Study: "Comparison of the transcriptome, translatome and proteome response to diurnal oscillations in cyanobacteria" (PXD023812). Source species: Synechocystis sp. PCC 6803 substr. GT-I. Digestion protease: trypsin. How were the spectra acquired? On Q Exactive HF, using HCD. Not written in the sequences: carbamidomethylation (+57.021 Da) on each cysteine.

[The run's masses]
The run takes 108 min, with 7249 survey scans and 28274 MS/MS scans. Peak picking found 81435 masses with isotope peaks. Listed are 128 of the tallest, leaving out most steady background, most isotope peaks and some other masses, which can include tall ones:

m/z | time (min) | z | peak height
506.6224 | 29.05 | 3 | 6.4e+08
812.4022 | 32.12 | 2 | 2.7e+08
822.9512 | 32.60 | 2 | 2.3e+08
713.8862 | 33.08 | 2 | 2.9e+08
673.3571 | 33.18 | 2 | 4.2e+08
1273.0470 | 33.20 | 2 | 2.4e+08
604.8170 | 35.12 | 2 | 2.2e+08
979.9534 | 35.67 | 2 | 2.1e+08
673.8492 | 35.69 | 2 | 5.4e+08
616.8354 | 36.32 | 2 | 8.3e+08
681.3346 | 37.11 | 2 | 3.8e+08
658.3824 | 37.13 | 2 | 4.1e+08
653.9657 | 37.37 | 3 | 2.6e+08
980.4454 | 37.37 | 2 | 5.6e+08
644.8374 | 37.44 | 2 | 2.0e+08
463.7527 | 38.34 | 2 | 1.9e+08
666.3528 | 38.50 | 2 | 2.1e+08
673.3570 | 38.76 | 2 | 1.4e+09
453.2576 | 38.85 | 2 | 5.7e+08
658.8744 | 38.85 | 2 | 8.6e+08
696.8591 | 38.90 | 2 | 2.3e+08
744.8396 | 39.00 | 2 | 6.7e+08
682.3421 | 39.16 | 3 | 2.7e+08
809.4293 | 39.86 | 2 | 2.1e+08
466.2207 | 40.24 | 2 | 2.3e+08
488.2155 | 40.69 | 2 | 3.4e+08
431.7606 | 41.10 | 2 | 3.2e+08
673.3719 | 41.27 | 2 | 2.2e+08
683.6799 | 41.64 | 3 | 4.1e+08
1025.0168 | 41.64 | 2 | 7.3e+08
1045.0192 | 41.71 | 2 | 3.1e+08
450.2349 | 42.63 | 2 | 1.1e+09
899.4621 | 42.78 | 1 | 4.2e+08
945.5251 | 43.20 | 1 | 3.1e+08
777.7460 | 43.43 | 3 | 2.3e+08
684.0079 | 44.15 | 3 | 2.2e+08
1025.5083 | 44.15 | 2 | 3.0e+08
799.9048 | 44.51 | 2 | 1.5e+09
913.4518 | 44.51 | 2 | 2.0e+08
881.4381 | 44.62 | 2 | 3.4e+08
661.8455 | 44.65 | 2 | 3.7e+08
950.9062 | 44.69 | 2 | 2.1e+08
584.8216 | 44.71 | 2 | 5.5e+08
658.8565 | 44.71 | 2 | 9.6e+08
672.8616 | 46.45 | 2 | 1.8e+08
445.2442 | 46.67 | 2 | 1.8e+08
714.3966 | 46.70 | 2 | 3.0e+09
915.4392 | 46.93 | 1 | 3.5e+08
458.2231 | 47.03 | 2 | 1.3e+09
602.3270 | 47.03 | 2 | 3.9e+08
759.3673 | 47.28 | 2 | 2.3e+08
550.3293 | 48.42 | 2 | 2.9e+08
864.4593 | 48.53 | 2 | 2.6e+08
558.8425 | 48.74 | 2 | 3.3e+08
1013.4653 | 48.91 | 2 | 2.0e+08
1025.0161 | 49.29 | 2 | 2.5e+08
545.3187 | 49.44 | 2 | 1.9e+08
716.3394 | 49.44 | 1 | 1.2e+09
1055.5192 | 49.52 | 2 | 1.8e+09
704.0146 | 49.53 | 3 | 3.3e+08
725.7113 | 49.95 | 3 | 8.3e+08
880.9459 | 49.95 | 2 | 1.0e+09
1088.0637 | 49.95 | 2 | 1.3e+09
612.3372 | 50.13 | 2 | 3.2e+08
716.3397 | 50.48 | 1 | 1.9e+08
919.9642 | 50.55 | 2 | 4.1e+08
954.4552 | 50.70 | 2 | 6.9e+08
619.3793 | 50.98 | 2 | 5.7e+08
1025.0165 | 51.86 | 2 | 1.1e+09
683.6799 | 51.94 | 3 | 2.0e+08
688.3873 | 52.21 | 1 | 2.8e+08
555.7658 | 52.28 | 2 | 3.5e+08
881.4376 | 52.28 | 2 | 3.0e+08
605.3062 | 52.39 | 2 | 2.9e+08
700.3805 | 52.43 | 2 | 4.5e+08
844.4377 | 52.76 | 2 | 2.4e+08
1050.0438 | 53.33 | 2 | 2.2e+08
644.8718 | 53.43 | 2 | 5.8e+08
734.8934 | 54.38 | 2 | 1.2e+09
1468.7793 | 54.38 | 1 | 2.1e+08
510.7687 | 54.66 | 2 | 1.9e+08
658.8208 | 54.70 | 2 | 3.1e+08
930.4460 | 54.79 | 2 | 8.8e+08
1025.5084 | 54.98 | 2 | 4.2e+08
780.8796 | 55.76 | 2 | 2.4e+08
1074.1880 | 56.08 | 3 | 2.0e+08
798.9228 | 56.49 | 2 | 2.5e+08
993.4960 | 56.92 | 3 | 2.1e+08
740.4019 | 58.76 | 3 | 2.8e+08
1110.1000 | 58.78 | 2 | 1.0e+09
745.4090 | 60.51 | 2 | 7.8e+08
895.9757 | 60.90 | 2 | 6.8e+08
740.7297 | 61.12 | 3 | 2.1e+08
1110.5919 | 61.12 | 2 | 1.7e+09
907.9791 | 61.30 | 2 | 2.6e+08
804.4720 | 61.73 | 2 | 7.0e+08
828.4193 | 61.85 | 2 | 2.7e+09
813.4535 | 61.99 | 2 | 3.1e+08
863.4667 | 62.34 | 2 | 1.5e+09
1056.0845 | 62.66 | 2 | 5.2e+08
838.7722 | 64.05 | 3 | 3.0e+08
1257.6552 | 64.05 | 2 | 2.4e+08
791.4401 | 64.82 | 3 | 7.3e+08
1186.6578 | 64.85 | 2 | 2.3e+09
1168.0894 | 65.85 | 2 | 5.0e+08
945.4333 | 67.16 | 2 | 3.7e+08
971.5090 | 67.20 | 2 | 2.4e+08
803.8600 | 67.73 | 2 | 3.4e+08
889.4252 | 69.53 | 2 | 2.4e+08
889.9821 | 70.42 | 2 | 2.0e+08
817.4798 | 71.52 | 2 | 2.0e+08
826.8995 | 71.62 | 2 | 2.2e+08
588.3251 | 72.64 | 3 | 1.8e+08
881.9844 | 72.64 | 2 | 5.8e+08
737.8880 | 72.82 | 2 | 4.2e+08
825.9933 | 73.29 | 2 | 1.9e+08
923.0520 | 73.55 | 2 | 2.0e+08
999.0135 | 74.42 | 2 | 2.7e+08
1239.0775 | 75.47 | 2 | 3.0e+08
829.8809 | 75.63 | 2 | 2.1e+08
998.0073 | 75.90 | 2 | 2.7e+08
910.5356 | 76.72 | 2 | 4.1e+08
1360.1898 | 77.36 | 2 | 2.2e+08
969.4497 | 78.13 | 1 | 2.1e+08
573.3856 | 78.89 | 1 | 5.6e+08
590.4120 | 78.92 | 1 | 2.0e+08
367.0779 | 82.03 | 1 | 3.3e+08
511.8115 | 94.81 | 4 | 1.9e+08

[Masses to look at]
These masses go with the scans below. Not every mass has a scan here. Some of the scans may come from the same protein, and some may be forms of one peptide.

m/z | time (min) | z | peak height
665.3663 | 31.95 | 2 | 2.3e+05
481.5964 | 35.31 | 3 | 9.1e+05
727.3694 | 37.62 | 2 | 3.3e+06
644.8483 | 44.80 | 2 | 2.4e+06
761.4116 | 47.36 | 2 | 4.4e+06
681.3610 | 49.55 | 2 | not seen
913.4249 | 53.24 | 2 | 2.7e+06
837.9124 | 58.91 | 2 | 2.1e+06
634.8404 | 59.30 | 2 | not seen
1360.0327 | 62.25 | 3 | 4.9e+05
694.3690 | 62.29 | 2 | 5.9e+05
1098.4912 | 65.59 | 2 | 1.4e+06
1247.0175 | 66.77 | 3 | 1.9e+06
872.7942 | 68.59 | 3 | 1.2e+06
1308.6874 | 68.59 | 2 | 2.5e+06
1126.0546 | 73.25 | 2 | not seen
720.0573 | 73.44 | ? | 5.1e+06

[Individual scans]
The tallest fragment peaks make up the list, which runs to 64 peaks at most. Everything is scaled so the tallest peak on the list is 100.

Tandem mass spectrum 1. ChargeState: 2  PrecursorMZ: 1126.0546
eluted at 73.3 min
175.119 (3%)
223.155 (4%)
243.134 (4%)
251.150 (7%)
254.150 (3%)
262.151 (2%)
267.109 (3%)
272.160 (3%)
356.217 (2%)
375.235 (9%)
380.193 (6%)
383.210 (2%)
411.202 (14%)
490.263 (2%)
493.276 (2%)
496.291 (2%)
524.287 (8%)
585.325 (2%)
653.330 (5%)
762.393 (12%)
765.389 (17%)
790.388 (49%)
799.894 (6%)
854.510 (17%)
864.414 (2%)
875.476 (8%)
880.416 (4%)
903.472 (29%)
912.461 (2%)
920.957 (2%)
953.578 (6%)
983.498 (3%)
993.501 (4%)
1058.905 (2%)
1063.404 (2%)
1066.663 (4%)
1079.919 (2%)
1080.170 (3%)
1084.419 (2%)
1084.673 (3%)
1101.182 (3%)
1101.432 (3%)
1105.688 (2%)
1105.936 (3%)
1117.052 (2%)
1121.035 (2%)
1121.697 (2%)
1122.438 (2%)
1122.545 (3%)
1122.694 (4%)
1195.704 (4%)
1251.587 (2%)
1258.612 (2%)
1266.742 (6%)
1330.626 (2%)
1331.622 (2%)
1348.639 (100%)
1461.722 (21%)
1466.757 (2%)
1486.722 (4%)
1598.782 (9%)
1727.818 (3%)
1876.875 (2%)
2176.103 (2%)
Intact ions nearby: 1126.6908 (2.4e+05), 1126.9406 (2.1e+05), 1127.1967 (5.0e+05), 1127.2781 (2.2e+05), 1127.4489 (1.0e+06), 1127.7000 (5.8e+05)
What each peak is:
175.119 → y1 +R
262.151 → y2 +S
375.235 → y3 +L
490.263 → y4 +D
765.389 → y6 +FQ
880.416 → y7 +D
993.501 → y8 +I
1122.545 → y9 +E
1251.587 → y10 +E
1348.639 → y11 +P
1461.722 → y12 +L
1598.782 → y13 +H
799.894 → y13(2+)
1727.818 → y14 +E
864.414 → y14(2+)
920.957 → y15(2+) +L
411.202 → b3 +[-17.0265]-QWL
524.287 → b4 +L
653.330 → b5 +E
790.388 → b6 +H
903.472 → b7 +L
1258.612 → b10 +PEE
1486.722 → b12 +ID
1876.875 → b15 +FQD
1330.626 → y11-H2O
1331.622 → y11-NH3
983.498 → b8-NH3
383.210 → a3
496.291 → a4
762.393 → a6
875.476 → a7
1117.052 → prec-H2O(2+)
223.155 → int. HL-CO
243.134 → int. LE
251.150 → int. HL
267.109 → int. EH
356.217 → int. LLE
380.193 → int. LEH
493.276 → int. LLEH
Peptide call: [-17.0265]-QWLLEHLPEEIDFQDLSR
Reliability: near certain
Protein: Aminomethyltransferase (gcvT, P54261)

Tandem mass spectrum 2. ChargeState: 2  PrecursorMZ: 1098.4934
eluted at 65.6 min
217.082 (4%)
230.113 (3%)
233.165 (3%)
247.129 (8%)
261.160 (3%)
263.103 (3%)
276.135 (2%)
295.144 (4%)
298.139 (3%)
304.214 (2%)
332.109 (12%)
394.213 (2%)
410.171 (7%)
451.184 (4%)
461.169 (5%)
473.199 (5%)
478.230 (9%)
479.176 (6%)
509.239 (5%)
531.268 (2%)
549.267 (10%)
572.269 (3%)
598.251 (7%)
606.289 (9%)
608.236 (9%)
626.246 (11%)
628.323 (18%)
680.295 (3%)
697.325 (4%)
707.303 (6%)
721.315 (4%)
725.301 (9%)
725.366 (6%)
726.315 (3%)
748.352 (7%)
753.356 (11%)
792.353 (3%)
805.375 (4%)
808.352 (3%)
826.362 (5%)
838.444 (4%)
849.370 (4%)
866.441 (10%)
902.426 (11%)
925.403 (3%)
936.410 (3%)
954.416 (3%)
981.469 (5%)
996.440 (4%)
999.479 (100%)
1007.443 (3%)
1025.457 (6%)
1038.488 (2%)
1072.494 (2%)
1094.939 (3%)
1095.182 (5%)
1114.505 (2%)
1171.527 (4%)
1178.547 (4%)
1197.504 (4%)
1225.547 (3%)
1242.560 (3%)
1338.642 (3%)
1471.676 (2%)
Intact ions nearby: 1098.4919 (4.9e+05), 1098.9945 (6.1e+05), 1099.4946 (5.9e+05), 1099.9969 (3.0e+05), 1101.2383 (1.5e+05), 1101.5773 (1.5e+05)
What each peak is:
247.129 → y2 +ID
748.352 → y7
805.375 → y8 +G
902.426 → y9 +P
999.479 → y10 +P
1114.505 → y11 +D
1171.527 → y12 +G
1242.560 → y13 +A
1471.676 → y15 +TQ
217.082 → b2 +SE
332.109 → b3 +D
479.176 → b4 +F
626.246 → b5 +F
826.362 → b7 +VT
954.416 → b8 +Q
1025.457 → b9 +A
1197.504 → b11 +GD
981.469 → y10-H2O
461.169 → b4-H2O
608.236 → b5-H2O
707.303 → b6-H2O
808.352 → b7-H2O
936.410 → b8-H2O
1007.443 → b9-H2O
451.184 → a4
598.251 → a5
230.113 → int. TQ
233.165 → int. FI-CO
261.160 → int. FI
263.103 → int. DF
276.135 → int. AGF
295.144 → int. FF
298.139 → int. PEA
394.213 → int. FFV
410.171 → int. DFF
478.230 → int. PPGPE
509.239 → int. DFFV
549.267 → int. PPGPEA
Peptide call: SEDFFVTQAGDPPGPEAGFID
Reliability: near certain
Protein: Putative thylakoid lumen peptidyl-prolyl cis-trans isomerase sll0408 (sll0408, Q55118)

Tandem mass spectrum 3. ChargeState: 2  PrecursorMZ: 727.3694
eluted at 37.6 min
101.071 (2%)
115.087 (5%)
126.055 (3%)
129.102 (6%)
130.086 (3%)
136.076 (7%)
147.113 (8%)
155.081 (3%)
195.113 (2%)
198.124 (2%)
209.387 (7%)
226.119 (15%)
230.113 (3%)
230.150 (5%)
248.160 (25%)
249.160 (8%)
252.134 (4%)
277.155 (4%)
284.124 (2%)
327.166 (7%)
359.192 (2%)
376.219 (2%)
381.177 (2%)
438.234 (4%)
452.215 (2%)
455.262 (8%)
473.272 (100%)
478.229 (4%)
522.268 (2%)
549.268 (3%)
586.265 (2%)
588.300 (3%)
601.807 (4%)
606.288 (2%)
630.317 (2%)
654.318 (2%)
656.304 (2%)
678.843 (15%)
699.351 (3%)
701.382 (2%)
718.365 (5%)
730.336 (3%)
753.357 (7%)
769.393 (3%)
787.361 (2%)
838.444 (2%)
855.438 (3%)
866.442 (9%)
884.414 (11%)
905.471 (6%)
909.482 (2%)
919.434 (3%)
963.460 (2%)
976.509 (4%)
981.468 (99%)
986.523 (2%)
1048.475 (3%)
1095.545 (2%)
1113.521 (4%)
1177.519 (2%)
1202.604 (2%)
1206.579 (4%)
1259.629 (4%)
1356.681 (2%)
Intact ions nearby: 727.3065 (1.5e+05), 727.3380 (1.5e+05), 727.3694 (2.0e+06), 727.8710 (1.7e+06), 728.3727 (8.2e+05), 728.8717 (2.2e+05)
What each peak is:
147.113 → y1 +K
248.160 → y2 +T
376.219 → y3 +Q
473.272 → y4 +P
588.300 → y5 +D
701.382 → y6 +I
905.471 → y8 +GF
976.509 → y9 +A
1202.604 → y11 +PE
601.807 → y11(2+)
1259.629 → y12 +G
630.317 → y12(2+)
1356.681 → y13 +P
678.843 → y13(2+)
195.113 → b2 +PP
252.134 → b3 +G
478.229 → b5 +PE
549.268 → b6 +A
606.288 → b7 +G
753.357 → b8 +F
866.442 → b9 +I
981.468 → b10 +D
1206.579 → b12 +PQ
129.102 → y1-H2O
130.086 → y1-NH3
230.150 → y2-H2O
359.192 → y3-NH3
455.262 → y4-H2O
963.460 → b10-H2O
838.444 → a9
718.365 → prec-H2O(2+)
155.081 → int. PG
198.124 → int. PQ-CO
226.119 → int. PQ
230.113 → int. QT
284.124 → int. GPE
327.166 → int. PQT
381.177 → int. PGPE
452.215 → int. PGPEA
101.071 → immonium Q
Peptide call: PPGPEAGFIDPQTK
Reliability: near certain
Protein: Putative thylakoid lumen peptidyl-prolyl cis-trans isomerase sll0408 (sll0408, Q55118)

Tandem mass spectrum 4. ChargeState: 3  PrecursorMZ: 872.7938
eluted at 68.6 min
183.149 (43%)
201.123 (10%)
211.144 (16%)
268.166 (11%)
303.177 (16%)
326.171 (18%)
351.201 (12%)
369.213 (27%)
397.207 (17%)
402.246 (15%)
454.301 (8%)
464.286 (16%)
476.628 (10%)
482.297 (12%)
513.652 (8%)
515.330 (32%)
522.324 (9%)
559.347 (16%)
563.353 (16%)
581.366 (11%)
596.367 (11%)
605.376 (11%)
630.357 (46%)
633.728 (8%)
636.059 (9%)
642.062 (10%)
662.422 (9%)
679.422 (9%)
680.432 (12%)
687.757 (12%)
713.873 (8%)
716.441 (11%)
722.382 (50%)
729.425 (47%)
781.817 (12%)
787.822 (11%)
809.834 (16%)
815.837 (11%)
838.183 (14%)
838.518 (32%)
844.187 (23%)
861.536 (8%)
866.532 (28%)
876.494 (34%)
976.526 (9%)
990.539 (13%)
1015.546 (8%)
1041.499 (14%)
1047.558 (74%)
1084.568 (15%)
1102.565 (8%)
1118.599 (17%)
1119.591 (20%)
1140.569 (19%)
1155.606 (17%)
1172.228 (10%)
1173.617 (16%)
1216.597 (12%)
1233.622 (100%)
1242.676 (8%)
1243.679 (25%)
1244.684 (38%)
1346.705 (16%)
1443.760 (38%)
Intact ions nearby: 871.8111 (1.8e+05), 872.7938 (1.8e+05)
What each peak is:
303.177 → y2 +QR
402.246 → y3 +V
515.330 → y4 +L
630.357 → y5 +D
729.425 → y6 +V
876.494 → y7 +F
990.539 → y8 +N
1047.558 → y9 +G
1118.599 → y10 +A
1233.622 → y11 +N[+0.9840]
1346.705 → y12 +I
1443.760 → y13 +P
722.382 → y13(2+)
268.166 → b3 +GPL
369.213 → b4 +T
482.297 → b5 +I
581.366 → b6 +V
680.432 → b7 +V
1015.546 → b10 +DGY
1173.617 → b12 +SA
1216.597 → y11-NH3
713.873 → y13-NH3(2+)
351.201 → b4-H2O
464.286 → b5-H2O
563.353 → b6-H2O
662.422 → b7-H2O
1084.568 → b11-H2O
1155.606 → b12-H2O
454.301 → a5
183.149 → int. PL-CO
211.144 → int. PL
326.171 → int. PIN[+0.9840]
397.207 → int. APIN[+0.9840]
Peptide call: GPLTIVVDGYSAPIN[+0.9840]AGNFVDLVQR
Reliability: toss-up
Protein: Putative thylakoid lumen peptidyl-prolyl cis-trans isomerase sll0408 (sll0408, Q55118), if the peptide is right

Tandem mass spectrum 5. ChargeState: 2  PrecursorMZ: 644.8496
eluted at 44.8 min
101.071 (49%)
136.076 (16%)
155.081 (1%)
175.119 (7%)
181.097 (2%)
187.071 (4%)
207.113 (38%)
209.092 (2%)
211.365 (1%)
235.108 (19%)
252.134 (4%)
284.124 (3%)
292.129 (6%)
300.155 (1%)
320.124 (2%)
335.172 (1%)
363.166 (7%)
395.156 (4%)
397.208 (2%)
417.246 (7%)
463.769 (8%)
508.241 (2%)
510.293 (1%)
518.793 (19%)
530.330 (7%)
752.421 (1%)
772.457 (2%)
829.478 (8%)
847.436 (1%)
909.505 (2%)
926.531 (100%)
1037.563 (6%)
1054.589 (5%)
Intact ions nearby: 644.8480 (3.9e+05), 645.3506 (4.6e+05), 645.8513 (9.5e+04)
What each peak is:
175.119 → y1 +R
417.246 → y3 +LE
530.330 → y4 +L
772.457 → y6 +EL
829.478 → y7 +G
926.531 → y8 +P
463.769 → y8(2+)
1054.589 → y9 +Q
235.108 → b2 +AY
363.166 → b3 +Q
909.505 → y8-NH3
1037.563 → y9-NH3
518.793 → y9-H2O(2+)
207.113 → a2
335.172 → a3
155.081 → int. PG
187.071 → int. GE
284.124 → int. PGE
292.129 → int. YQ
300.155 → int. GEL
397.208 → int. PGEL
510.293 → int. PGELL
101.071 → immonium Q
136.076 → immonium Y
Peptide call: AYQPGELLLER
Reliability: near certain
Protein: Sll0602 protein (sll0602, Q55726)

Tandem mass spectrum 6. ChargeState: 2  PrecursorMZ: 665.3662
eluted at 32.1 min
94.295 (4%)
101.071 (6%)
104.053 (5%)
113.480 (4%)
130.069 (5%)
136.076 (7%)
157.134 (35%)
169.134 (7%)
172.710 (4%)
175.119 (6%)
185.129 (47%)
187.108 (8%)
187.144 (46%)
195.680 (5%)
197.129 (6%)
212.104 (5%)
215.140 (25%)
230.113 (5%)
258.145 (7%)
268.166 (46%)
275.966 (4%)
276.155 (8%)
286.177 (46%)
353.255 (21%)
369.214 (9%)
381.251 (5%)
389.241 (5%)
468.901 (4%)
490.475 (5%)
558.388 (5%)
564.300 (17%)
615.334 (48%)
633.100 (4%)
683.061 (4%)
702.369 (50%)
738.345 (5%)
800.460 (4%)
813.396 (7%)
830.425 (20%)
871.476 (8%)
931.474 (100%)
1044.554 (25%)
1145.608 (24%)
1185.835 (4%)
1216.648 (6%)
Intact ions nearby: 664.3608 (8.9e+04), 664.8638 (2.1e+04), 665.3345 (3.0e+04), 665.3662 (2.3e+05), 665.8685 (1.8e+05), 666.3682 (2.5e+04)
What each peak is:
276.155 → y2 +EK
389.241 → y3 +I
615.334 → y5 +PE
702.369 → y6 +S
830.425 → y7 +Q
931.474 → y8 +T
1044.554 → y9 +I
1145.608 → y10 +T
1216.648 → y11 +A
185.129 → b2 +IA
286.177 → b3 +T
258.145 → y2-H2O
813.396 → y7-NH3
564.300 → y10-H2O(2+)
268.166 → b3-H2O
381.251 → b4-H2O
157.134 → a2
187.144 → int. TI-CO
197.129 → int. TI-H2O
212.104 → int. TQ-H2O
215.140 → int. TI
230.113 → int. TQ
101.071 → immonium Q
Peptide call: IATITQSPEIEK
Reliability: near certain
Protein: Replicative DNA helicase DnaB (dnaB, Q55418)

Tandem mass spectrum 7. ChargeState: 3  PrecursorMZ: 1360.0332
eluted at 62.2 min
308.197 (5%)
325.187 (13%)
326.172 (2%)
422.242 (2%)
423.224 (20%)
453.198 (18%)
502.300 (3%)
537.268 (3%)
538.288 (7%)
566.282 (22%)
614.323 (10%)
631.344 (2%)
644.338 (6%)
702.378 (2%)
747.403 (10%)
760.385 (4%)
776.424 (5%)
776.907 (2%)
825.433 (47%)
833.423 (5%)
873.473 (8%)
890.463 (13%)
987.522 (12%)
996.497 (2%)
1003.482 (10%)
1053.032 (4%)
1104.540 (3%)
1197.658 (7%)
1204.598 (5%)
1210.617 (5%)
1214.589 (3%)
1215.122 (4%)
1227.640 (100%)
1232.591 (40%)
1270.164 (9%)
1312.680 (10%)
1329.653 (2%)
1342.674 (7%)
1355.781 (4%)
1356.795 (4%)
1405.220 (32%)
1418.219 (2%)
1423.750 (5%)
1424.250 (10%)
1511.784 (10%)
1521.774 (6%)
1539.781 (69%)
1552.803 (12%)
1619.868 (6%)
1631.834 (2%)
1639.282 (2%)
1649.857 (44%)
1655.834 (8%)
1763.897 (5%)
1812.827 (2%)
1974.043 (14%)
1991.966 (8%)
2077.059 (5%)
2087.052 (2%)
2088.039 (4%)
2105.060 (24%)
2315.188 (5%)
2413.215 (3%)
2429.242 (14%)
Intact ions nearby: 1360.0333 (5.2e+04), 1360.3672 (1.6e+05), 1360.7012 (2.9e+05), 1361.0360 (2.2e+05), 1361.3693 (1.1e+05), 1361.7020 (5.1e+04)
What each peak is:
502.300 → y4
631.344 → y5 +E
702.378 → y6 +A
833.423 → y7 +M
1227.640 → y11
614.323 → y11(2+)
1342.674 → y12 +D
1552.803 → y14 +PL
776.907 → y14(2+)
1649.857 → y15 +P
825.433 → y15(2+)
1763.897 → y16 +N
1974.043 → y18 +PL
987.522 → y18(2+)
1270.164 → y23(2+)
1423.750 → y26(2+) +PPL
644.338 → b6
1003.482 → b9 +PFD
1104.540 → b10 +T
1232.591 → b11 +Q
1329.653 → b12 +P
1539.781 → b14 +PL
1991.966 → b18
996.497 → b18(2+)
2105.060 → b19 +I
1053.032 → b19(2+)
2315.188 → b21 +PL
2429.242 → b22 +N
1215.122 → b22(2+)
1210.617 → y11-NH3
1631.834 → y15-H2O
1214.589 → b11-H2O
1521.774 → b14-H2O
2087.052 → b19-H2O
2088.039 → b19-NH3
1204.598 → a11
1511.784 → a14
2077.059 → a19
308.197 → int. PPL
325.187 → int. PLN
326.172 → int. PLD
422.242 → int. PLNP
423.224 → int. PPLD
453.198 → int. PPEE
566.282 → int. PPEEI
1424.250 → y26(2+) M+1
Peptide call: ESLASRPFDTQPPLPPEEIPLNPPLDPPTVMAEQLNK
Reliability: very likely
Protein: Sll0602 protein (sll0602, Q55726)

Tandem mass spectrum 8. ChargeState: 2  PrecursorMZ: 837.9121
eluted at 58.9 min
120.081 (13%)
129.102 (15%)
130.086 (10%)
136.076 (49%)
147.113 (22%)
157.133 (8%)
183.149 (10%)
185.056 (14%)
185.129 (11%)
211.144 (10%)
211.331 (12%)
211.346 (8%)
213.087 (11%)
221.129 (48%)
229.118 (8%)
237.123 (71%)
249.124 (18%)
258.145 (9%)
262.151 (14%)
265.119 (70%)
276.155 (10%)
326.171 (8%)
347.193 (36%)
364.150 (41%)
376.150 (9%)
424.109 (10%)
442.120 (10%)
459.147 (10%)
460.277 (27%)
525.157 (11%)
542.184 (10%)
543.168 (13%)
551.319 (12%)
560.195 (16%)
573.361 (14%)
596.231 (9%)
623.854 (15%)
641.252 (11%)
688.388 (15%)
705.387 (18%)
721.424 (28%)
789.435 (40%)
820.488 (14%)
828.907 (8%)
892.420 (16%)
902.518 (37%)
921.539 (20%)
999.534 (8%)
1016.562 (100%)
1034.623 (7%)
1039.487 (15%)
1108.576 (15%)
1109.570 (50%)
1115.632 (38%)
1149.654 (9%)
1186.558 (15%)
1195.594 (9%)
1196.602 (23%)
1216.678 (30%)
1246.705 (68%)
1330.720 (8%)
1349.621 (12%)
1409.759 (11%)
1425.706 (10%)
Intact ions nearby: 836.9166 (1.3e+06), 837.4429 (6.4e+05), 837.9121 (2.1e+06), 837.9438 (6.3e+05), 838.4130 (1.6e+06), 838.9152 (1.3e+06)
What each peak is:
147.113 → y1 +K
276.155 → y2 +E
347.193 → y3 +A
460.277 → y4 +L
573.361 → y5 +L
688.388 → y6 +D
789.435 → y7 +T
902.518 → y8 +L
1016.562 → y9 +N
1115.632 → y10 +V
1216.678 → y11 +T
1330.720 → y12 +N
459.147 → b5
560.195 → b6 +T
129.102 → y1-H2O
130.086 → y1-NH3
258.145 → y2-H2O
999.534 → y9-NH3
442.120 → b5-NH3
542.184 → b6-H2O
543.168 → b6-NH3
641.252 → b7-H2O
828.907 → prec-H2O(2+)
Peptide call: DN[+0.9840]GGNTVNLTDLLAEK
Reliability: near certain
Protein: Slr1260 protein (slr1260, P73800)

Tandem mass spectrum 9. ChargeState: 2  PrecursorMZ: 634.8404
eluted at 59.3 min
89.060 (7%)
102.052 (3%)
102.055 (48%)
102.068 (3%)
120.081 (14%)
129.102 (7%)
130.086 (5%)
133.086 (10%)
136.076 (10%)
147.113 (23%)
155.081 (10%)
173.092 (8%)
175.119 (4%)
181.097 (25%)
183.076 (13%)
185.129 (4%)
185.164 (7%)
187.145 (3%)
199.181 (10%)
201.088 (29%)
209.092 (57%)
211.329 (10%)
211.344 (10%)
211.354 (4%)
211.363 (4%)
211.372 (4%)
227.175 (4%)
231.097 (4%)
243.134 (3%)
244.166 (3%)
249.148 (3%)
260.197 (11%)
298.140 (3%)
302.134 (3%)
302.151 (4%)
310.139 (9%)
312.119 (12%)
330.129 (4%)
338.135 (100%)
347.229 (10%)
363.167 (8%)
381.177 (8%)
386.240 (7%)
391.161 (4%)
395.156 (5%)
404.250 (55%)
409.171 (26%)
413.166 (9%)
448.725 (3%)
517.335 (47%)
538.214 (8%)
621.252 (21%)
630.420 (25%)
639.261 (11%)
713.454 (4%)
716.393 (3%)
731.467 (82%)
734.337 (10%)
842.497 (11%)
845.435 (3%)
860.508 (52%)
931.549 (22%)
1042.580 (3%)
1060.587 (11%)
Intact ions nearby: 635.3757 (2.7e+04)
What each peak is:
147.113 → y1 +K
260.197 → y2 +I
347.229 → y3 +S
404.250 → y4 +G
517.335 → y5 +L
630.420 → y6 +L
731.467 → y7 +T
860.508 → y8 +E
931.549 → y9 +A
1060.587 → y10 +E
209.092 → b2 +[-17.0265]-QP
338.135 → b3 +E
409.171 → b4 +A
538.214 → b5 +E
639.261 → b6 +T
129.102 → y1-H2O
130.086 → y1-NH3
386.240 → y4-H2O
713.454 → y7-H2O
842.497 → y8-H2O
1042.580 → y10-H2O
391.161 → b4-H2O
621.252 → b6-H2O
734.337 → b7-H2O
181.097 → a2
310.139 → a3
381.177 → a4
173.092 → int. EA-CO
183.076 → int. EA-H2O
199.181 → int. LL-CO
201.088 → int. EA
227.175 → int. LL
231.097 → int. ET
298.140 → int. PEA
302.134 → int. AET
312.119 → int. EAE-H2O
330.129 → int. EAE
102.055 → immonium E
Peptide call: [-17.0265]-QPEAETLLGSIK
Reliability: near certain
Protein: Putative thylakoid lumen peptidyl-prolyl cis-trans isomerase sll0408 (sll0408, Q55118)

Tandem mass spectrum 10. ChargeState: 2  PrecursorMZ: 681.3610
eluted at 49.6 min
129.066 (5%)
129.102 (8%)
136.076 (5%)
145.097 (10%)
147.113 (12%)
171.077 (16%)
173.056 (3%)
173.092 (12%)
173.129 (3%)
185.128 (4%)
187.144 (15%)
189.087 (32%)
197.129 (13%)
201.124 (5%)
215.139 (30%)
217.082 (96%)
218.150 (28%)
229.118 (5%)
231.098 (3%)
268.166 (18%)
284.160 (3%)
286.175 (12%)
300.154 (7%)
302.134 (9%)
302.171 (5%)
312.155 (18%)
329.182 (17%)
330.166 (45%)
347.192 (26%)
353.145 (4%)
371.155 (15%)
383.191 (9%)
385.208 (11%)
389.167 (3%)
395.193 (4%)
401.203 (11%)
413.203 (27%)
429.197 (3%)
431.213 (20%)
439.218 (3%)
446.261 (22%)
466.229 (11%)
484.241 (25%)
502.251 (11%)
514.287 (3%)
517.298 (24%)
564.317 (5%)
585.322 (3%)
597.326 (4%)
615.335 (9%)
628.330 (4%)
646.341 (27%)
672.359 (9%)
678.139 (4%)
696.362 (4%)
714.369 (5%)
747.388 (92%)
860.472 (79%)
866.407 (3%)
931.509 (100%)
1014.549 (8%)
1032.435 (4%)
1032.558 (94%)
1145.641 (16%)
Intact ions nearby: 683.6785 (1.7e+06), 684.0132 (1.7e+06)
What each peak is:
147.113 → y1 +K
218.150 → y2 +A
347.192 → y3 +E
446.261 → y4 +V
517.298 → y5 +A
646.341 → y6 +E
747.388 → y7 +T
860.472 → y8 +L
931.509 → y9 +A
1032.558 → y10 +T
1145.641 → y11 +L
217.082 → b2 +TD
330.166 → b3 +L
431.213 → b4 +T
502.251 → b5 +A
615.335 → b6 +L
129.102 → y1-H2O
201.124 → y2-NH3
329.182 → y3-H2O
628.330 → y6-H2O
1014.549 → y10-H2O
564.317 → y11-H2O(2+)
312.155 → b3-H2O
413.203 → b4-H2O
484.241 → b5-H2O
597.326 → b6-H2O
189.087 → a2
302.171 → a3
672.359 → prec-H2O(2+)
145.097 → int. TA-CO
173.092 → int. TA
185.128 → int. AL
187.144 → int. LT-CO
197.129 → int. LT-H2O
215.139 → int. LT
229.118 → int. DL
231.098 → int. TE
268.166 → int. LTA-H2O
286.175 → int. LTA
300.154 → int. EAV
302.134 → int. TEA
401.203 → int. DLTA
429.197 → int. EAVE
Peptide call: TDLTALTEAVEAK
Reliability: near certain
Protein: Putative thylakoid lumen peptidyl-prolyl cis-trans isomerase sll0408 (sll0408, Q55118)

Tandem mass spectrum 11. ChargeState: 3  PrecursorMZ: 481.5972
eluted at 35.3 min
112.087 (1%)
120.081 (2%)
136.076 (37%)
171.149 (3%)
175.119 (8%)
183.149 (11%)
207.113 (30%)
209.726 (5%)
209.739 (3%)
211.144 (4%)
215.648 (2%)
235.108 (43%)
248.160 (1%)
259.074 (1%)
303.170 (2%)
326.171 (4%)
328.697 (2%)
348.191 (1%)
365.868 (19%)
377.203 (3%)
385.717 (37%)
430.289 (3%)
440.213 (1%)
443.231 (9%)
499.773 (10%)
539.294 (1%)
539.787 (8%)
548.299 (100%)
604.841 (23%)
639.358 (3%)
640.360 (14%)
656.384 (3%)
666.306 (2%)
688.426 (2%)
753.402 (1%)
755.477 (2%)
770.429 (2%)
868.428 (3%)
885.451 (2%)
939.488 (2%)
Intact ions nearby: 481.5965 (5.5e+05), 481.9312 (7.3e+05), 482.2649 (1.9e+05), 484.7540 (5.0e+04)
What each peak is:
175.119 → y1 +R
430.289 → y3 +VR
215.648 → y3(2+)
656.384 → y5 +PE
328.697 → y5(2+)
770.429 → y6 +N
385.717 → y6(2+)
885.451 → y7 +D
443.231 → y7(2+)
499.773 → y8(2+) +I
548.299 → y9(2+) +P
365.868 → y9(3+)
604.841 → y10(2+) +L
640.360 → y11(2+) +A
235.108 → b2 +YA
348.191 → b3 +L
639.358 → y5-NH3
753.402 → y6-NH3
377.203 → y6-NH3(2+)
868.428 → y7-NH3
539.294 → y9-H2O(2+)
539.787 → y9-NH3(2+)
207.113 → a2
183.149 → int. LP-CO
211.144 → int. LP
326.171 → int. PID
440.213 → int. PIDN
666.306 → int. PIDNPE
112.087 → immonium R-NH3
136.076 → immonium Y
Peptide call: YALPIDNPEVRR
Reliability: near certain
Protein: Putative thylakoid lumen peptidyl-prolyl cis-trans isomerase sll0408 (sll0408, Q55118)

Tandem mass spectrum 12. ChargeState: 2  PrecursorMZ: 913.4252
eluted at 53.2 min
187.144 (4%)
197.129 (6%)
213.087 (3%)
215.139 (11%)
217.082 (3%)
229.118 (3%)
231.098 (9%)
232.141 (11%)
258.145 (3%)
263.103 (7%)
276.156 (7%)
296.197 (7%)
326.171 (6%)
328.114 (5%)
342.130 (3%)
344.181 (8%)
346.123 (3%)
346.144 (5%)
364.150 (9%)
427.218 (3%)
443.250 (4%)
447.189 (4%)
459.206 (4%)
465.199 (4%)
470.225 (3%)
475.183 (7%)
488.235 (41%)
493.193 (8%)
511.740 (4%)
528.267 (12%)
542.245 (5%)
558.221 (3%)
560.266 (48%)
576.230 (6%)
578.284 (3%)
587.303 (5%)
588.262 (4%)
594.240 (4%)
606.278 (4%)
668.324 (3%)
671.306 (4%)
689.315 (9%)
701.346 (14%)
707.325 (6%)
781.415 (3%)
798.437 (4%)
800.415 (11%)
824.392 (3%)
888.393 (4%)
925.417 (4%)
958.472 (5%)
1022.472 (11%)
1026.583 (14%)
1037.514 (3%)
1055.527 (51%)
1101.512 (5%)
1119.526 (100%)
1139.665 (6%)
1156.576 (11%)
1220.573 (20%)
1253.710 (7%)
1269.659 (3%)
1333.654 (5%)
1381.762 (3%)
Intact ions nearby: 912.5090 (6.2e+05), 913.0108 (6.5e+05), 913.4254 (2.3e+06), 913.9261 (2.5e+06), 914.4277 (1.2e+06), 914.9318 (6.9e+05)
What each peak is:
232.141 → y2 +GR
925.417 → y8
1022.472 → y9 +P
511.740 → y9(2+)
1119.526 → y10 +P
560.266 → y10(2+)
1220.573 → y11 +T
1333.654 → y12 +L
263.103 → b2 +FD
364.150 → b3 +T
493.193 → b4 +E
606.278 → b5 +L
707.325 → b6 +T
958.472 → y9-CH4SO
1055.527 → y10-CH4SO
1101.512 → y10-H2O
528.267 → y10-CH4SO(2+)
1156.576 → y11-CH4SO
1269.659 → y12-CH4SO
346.144 → b3-H2O
475.183 → b4-H2O
588.262 → b5-H2O
689.315 → b6-H2O
465.199 → a4
578.284 → a5
187.144 → int. LT-CO
197.129 → int. LT-H2O
213.087 → int. TE-H2O
215.139 → int. LT
217.082 → int. DT
231.098 → int. TE
326.171 → int. TEL-H2O
328.114 → int. DTE-H2O
344.181 → int. TEL
346.123 → int. DTE
459.206 → int. DTEL
Peptide call: FDTELTPPGFNLM[+15.9949]DGR
Reliability: near certain
Protein: Putative thylakoid lumen peptidyl-prolyl cis-trans isomerase sll0408 (sll0408, Q55118)

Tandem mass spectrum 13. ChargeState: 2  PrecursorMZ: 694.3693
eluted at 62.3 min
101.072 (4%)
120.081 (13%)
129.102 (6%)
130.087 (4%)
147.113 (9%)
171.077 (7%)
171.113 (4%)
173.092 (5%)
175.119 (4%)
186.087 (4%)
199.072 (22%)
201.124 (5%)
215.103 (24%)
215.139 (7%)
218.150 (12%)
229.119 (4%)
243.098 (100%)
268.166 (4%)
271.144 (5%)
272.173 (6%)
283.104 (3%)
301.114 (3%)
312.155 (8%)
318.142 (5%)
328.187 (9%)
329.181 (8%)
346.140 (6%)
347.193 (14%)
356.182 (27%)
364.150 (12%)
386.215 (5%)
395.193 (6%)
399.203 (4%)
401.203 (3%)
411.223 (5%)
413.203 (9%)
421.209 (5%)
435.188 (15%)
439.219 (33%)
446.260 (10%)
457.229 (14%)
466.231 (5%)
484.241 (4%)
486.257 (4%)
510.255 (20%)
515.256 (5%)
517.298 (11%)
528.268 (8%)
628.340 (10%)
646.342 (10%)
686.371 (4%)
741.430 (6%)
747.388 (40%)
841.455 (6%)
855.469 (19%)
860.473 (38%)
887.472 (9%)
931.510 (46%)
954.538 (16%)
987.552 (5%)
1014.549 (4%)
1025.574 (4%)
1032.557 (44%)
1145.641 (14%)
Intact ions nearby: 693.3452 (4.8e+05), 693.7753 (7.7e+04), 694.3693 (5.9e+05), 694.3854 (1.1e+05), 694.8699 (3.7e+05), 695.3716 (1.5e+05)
Relative to scan 10, this peptide measures about 26.02 Da heavier. The peaks in common include scan 10's y4, y5, y6, y7, y8, y9, y10 and y11. Shifted by that mass: scan 10's b2 to 243.098, b3 to 356.182, b4 to 457.229, b5 to 528.268.
What each peak is:
147.113 → y1 +K
218.150 → y2 +A
347.193 → y3 +E
446.260 → y4 +V
517.298 → y5 +A
646.342 → y6 +E
747.388 → y7 +T
860.473 → y8 +L
931.510 → y9 +A
1032.557 → y10 +T
1145.641 → y11 +L
243.098 → b2 +[+26.0157]-TD
356.182 → b3 +L
457.229 → b4 +T
528.268 → b5 +A
129.102 → y1-H2O
130.087 → y1-NH3
201.124 → y2-NH3
329.181 → y3-H2O
1014.549 → y10-H2O
439.219 → b4-H2O
510.255 → b5-H2O
215.103 → a2
328.187 → a3
171.113 → int. AV
173.092 → int. TA
215.139 → int. LT
229.119 → int. DL
401.203 → int. DLTA
Peptide call: [+26.0157]-TDLTALTEAVEAK
Reliability: very likely
Protein: Putative thylakoid lumen peptidyl-prolyl cis-trans isomerase sll0408 (sll0408, Q55118)

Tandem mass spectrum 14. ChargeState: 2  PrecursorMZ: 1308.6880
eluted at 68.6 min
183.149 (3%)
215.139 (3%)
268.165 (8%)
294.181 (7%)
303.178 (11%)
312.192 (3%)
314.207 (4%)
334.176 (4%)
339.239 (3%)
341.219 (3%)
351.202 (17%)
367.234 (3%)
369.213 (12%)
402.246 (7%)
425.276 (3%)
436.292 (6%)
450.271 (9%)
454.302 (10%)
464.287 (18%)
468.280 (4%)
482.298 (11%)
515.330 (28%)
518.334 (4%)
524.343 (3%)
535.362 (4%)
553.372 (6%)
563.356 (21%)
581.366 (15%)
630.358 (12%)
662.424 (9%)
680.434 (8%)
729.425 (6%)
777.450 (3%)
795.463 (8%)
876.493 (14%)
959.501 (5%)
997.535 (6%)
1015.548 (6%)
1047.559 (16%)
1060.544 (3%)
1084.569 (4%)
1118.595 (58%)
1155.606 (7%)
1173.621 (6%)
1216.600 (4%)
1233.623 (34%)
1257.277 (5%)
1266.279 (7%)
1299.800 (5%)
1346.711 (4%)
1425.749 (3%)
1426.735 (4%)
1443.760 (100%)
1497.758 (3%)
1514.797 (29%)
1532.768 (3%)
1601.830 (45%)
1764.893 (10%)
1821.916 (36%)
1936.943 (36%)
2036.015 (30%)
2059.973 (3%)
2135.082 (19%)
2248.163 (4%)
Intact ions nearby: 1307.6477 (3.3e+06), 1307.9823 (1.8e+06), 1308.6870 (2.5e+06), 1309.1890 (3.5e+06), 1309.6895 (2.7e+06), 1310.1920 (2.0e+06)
What each peak is:
303.178 → y2 +QR
402.246 → y3 +V
515.330 → y4 +L
630.358 → y5 +D
729.425 → y6 +V
876.493 → y7 +F
1047.559 → y9 +GN
1118.595 → y10 +A
1233.623 → y11 +N[+0.9840]
1346.711 → y12 +I
1443.760 → y13 +P
1514.797 → y14 +A
1601.830 → y15 +S
1764.893 → y16 +Y
1821.916 → y17 +G
1936.943 → y18 +D
2036.015 → y19 +V
2135.082 → y20 +V
2248.163 → y21 +I
268.165 → b3 +GPL
369.213 → b4 +T
482.298 → b5 +I
581.366 → b6 +V
680.434 → b7 +V
795.463 → b8 +D
1015.548 → b10 +GY
1173.621 → b12 +SA
1216.600 → y11-NH3
1425.749 → y13-H2O
1426.735 → y13-NH3
1497.758 → y14-NH3
351.202 → b4-H2O
464.287 → b5-H2O
563.356 → b6-H2O
662.424 → b7-H2O
777.450 → b8-H2O
997.535 → b10-H2O
1084.569 → b11-H2O
1155.606 → b12-H2O
341.219 → a4
454.302 → a5
553.372 → a6
215.139 → int. LT
294.181 → int. PLT-H2O
312.192 → int. PLT
314.207 → int. TIV
425.276 → int. PLTI
524.343 → int. PLTIV
Peptide call: GPLTIVVDGYSAPIN[+0.9840]AGNFVDLVQR
Reliability: near certain
Protein: Putative thylakoid lumen peptidyl-prolyl cis-trans isomerase sll0408 (sll0408, Q55118)

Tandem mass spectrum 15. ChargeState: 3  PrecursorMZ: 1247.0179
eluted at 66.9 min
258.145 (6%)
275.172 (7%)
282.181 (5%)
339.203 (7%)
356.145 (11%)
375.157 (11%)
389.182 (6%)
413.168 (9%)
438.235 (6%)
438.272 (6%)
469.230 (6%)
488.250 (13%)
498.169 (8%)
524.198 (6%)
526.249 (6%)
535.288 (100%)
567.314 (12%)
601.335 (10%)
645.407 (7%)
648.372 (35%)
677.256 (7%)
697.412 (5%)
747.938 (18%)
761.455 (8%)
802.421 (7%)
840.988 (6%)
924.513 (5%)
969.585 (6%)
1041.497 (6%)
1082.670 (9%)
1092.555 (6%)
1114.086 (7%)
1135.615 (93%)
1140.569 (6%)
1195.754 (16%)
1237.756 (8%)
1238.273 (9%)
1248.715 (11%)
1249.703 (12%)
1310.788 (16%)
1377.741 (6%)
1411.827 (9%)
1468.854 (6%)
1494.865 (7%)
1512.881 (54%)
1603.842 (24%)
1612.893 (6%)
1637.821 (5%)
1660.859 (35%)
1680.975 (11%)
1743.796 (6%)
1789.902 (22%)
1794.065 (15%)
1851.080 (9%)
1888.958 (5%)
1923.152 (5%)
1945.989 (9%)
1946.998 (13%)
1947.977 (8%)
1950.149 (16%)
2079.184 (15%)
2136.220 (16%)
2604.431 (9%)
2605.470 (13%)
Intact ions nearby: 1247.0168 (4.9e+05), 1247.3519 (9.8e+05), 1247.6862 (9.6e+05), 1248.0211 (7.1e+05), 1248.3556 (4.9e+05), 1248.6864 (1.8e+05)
What each peak is:
275.172 → y2 +QK
438.235 → y3 +Y
535.288 → y4 +P
648.372 → y5 +L
761.455 → y6 +I
924.513 → y7 +Y
1135.615 → y9 +PN
1377.741 → y11 +EI
1603.842 → y13 +PE
802.421 → y13(2+)
1660.859 → y14 +G
1789.902 → y15 +E
1888.958 → y16 +V
1945.989 → y17 +G
1114.086 → y20(2+) +PAL
645.407 → b5
969.585 → b8 +PQV
1082.670 → b9 +L
1195.754 → b10 +L
1310.788 → b11 +D
1411.827 → b12 +T
1512.881 → b13 +T
1680.975 → b15 +PA
840.988 → b15(2+)
1794.065 → b16 +L
1851.080 → b17 +G
1950.149 → b18 +V
2079.184 → b19 +E
2136.220 → b20 +G
2604.431 → b24
258.145 → y2-NH3
697.412 → b12-H2O(2+)
1494.865 → b13-H2O
747.938 → b13-H2O(2+)
282.181 → int. PAL
339.203 → int. PALG
356.145 → int. PEE
389.182 → int. PYQ
413.168 → int. EGPE
438.272 → int. PQVL
469.230 → int. PEEI
488.250 → int. IPNY
567.314 → int. PALGVE
601.335 → int. PNYIL
1946.998 → y17 M+1
Peptide call: YLLVRPQVLLDTTPALGVEGPEEIPNYILPYQK
Reliability: near certain
Protein: Sll0602 protein (sll0602, Q55726)

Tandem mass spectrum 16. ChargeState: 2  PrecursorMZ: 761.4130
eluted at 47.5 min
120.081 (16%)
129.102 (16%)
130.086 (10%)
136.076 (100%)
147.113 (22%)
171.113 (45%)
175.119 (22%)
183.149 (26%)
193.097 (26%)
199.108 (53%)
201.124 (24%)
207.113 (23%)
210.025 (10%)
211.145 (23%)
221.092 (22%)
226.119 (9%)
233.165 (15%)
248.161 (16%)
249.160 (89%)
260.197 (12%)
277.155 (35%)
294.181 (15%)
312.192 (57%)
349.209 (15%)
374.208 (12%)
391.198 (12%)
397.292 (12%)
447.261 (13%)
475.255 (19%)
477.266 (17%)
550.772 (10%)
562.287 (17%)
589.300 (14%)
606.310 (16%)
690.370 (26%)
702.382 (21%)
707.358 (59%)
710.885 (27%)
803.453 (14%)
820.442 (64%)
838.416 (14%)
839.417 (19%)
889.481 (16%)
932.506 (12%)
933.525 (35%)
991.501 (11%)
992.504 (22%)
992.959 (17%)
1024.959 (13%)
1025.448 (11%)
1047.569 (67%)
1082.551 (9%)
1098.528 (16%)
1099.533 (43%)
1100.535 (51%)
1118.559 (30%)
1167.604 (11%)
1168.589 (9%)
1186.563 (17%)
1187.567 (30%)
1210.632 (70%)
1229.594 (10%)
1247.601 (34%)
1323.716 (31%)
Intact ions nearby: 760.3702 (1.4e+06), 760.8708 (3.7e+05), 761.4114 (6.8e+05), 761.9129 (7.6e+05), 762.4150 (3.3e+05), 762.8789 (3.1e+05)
What each peak is:
147.113 → y1 +K
248.161 → y2 +T
349.209 → y3 +T
477.266 → y4 +Q
606.310 → y5 +E
707.358 → y6 +T
820.442 → y7 +I
933.525 → y8 +L
1047.569 → y9 +N
1210.632 → y10 +Y
1323.716 → y11 +L
710.885 → y12(2+) +P
199.108 → b2 +TP
312.192 → b3 +L
475.255 → b4 +Y
589.300 → b5 +N
702.382 → b6 +L
129.102 → y1-H2O
130.086 → y1-NH3
294.181 → b3-H2O
171.113 → a2
447.261 → a4
183.149 → int. PL-CO
211.145 → int. PL
374.208 → int. PLY
391.198 → int. LYN
136.076 → immonium Y
Peptide call: TPLYNLITEQTTK
Reliability: near certain
Protein: Aminomethyltransferase (gcvT, P54261)
Likely interfering peptide: YLEGEEISIDDIK/2 at m/z 762.38, with y2 260.197, b2 277.155, y6 690.370, y7 803.453, y10 1118.559, y11 1247.601

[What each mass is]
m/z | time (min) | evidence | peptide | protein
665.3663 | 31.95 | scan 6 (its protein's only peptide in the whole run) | IATITQSPEIEK | dnaB (rests on one peptide)
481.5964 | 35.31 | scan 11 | YALPIDNPEVRR | sll0408
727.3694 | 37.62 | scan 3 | PPGPEAGFIDPQTK | sll0408
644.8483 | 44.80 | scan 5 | AYQPGELLLER | Sll0602 protein (Q55726)
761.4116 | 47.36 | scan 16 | TPLYNLITEQTTK | gcvT
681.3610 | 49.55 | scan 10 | TDLTALTEAVEAK | sll0408
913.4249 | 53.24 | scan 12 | FDTELTPPGFNLM[+15.9949]DGR | sll0408
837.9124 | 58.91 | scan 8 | DN[+0.9840]GGNTVNLTDLLAEK | Slr1260 protein (P73800)
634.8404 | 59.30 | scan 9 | [-17.0265]-QPEAETLLGSIK | sll0408
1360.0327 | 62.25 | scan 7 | ESLASRPFDTQPPLPPEEIPLNPPLDPPTVMAEQLNK | Sll0602 protein (Q55726)
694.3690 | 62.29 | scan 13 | [+26.0157]-TDLTALTEAVEAK | sll0408
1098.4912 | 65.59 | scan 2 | SEDFFVTQAGDPPGPEAGFID | sll0408
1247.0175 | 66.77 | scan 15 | YLLVRPQVLLDTTPALGVEGPEEIPNYILPYQK | Sll0602 protein (Q55726)
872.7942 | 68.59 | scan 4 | GPLTIVVDGYSAPIN[+0.9840]AGNFVDLVQR (only a guess) | sll0408, if the peptide is right
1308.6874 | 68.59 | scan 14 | GPLTIVVDGYSAPIN[+0.9840]AGNFVDLVQR | sll0408
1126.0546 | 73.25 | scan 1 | [-17.0265]-QWLLEHLPEEIDFQDLSR | gcvT
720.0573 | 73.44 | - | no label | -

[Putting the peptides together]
- Scans 1 and 16: 2 peptides of Aminomethyltransferase (gcvT, P54261). These scans cover residues 10-22 and 132-149 of its 372 residues.
- Scans 2, 3, 9, 10, 11, 12, 13 and 14: 7 peptides of Putative thylakoid lumen peptidyl-prolyl cis-trans isomerase sll0408 (sll0408, Q55118). These scans cover residues 65-76, 123-147, 201-225, 236-260 and 324-339 of its 379 residues. Scan 4 may belong here too.
- Scans 5, 7 and 15: 3 peptides of Sll0602 protein (sll0602, Q55726). These scans cover residues 43-86 and 593-629 of its 691 residues.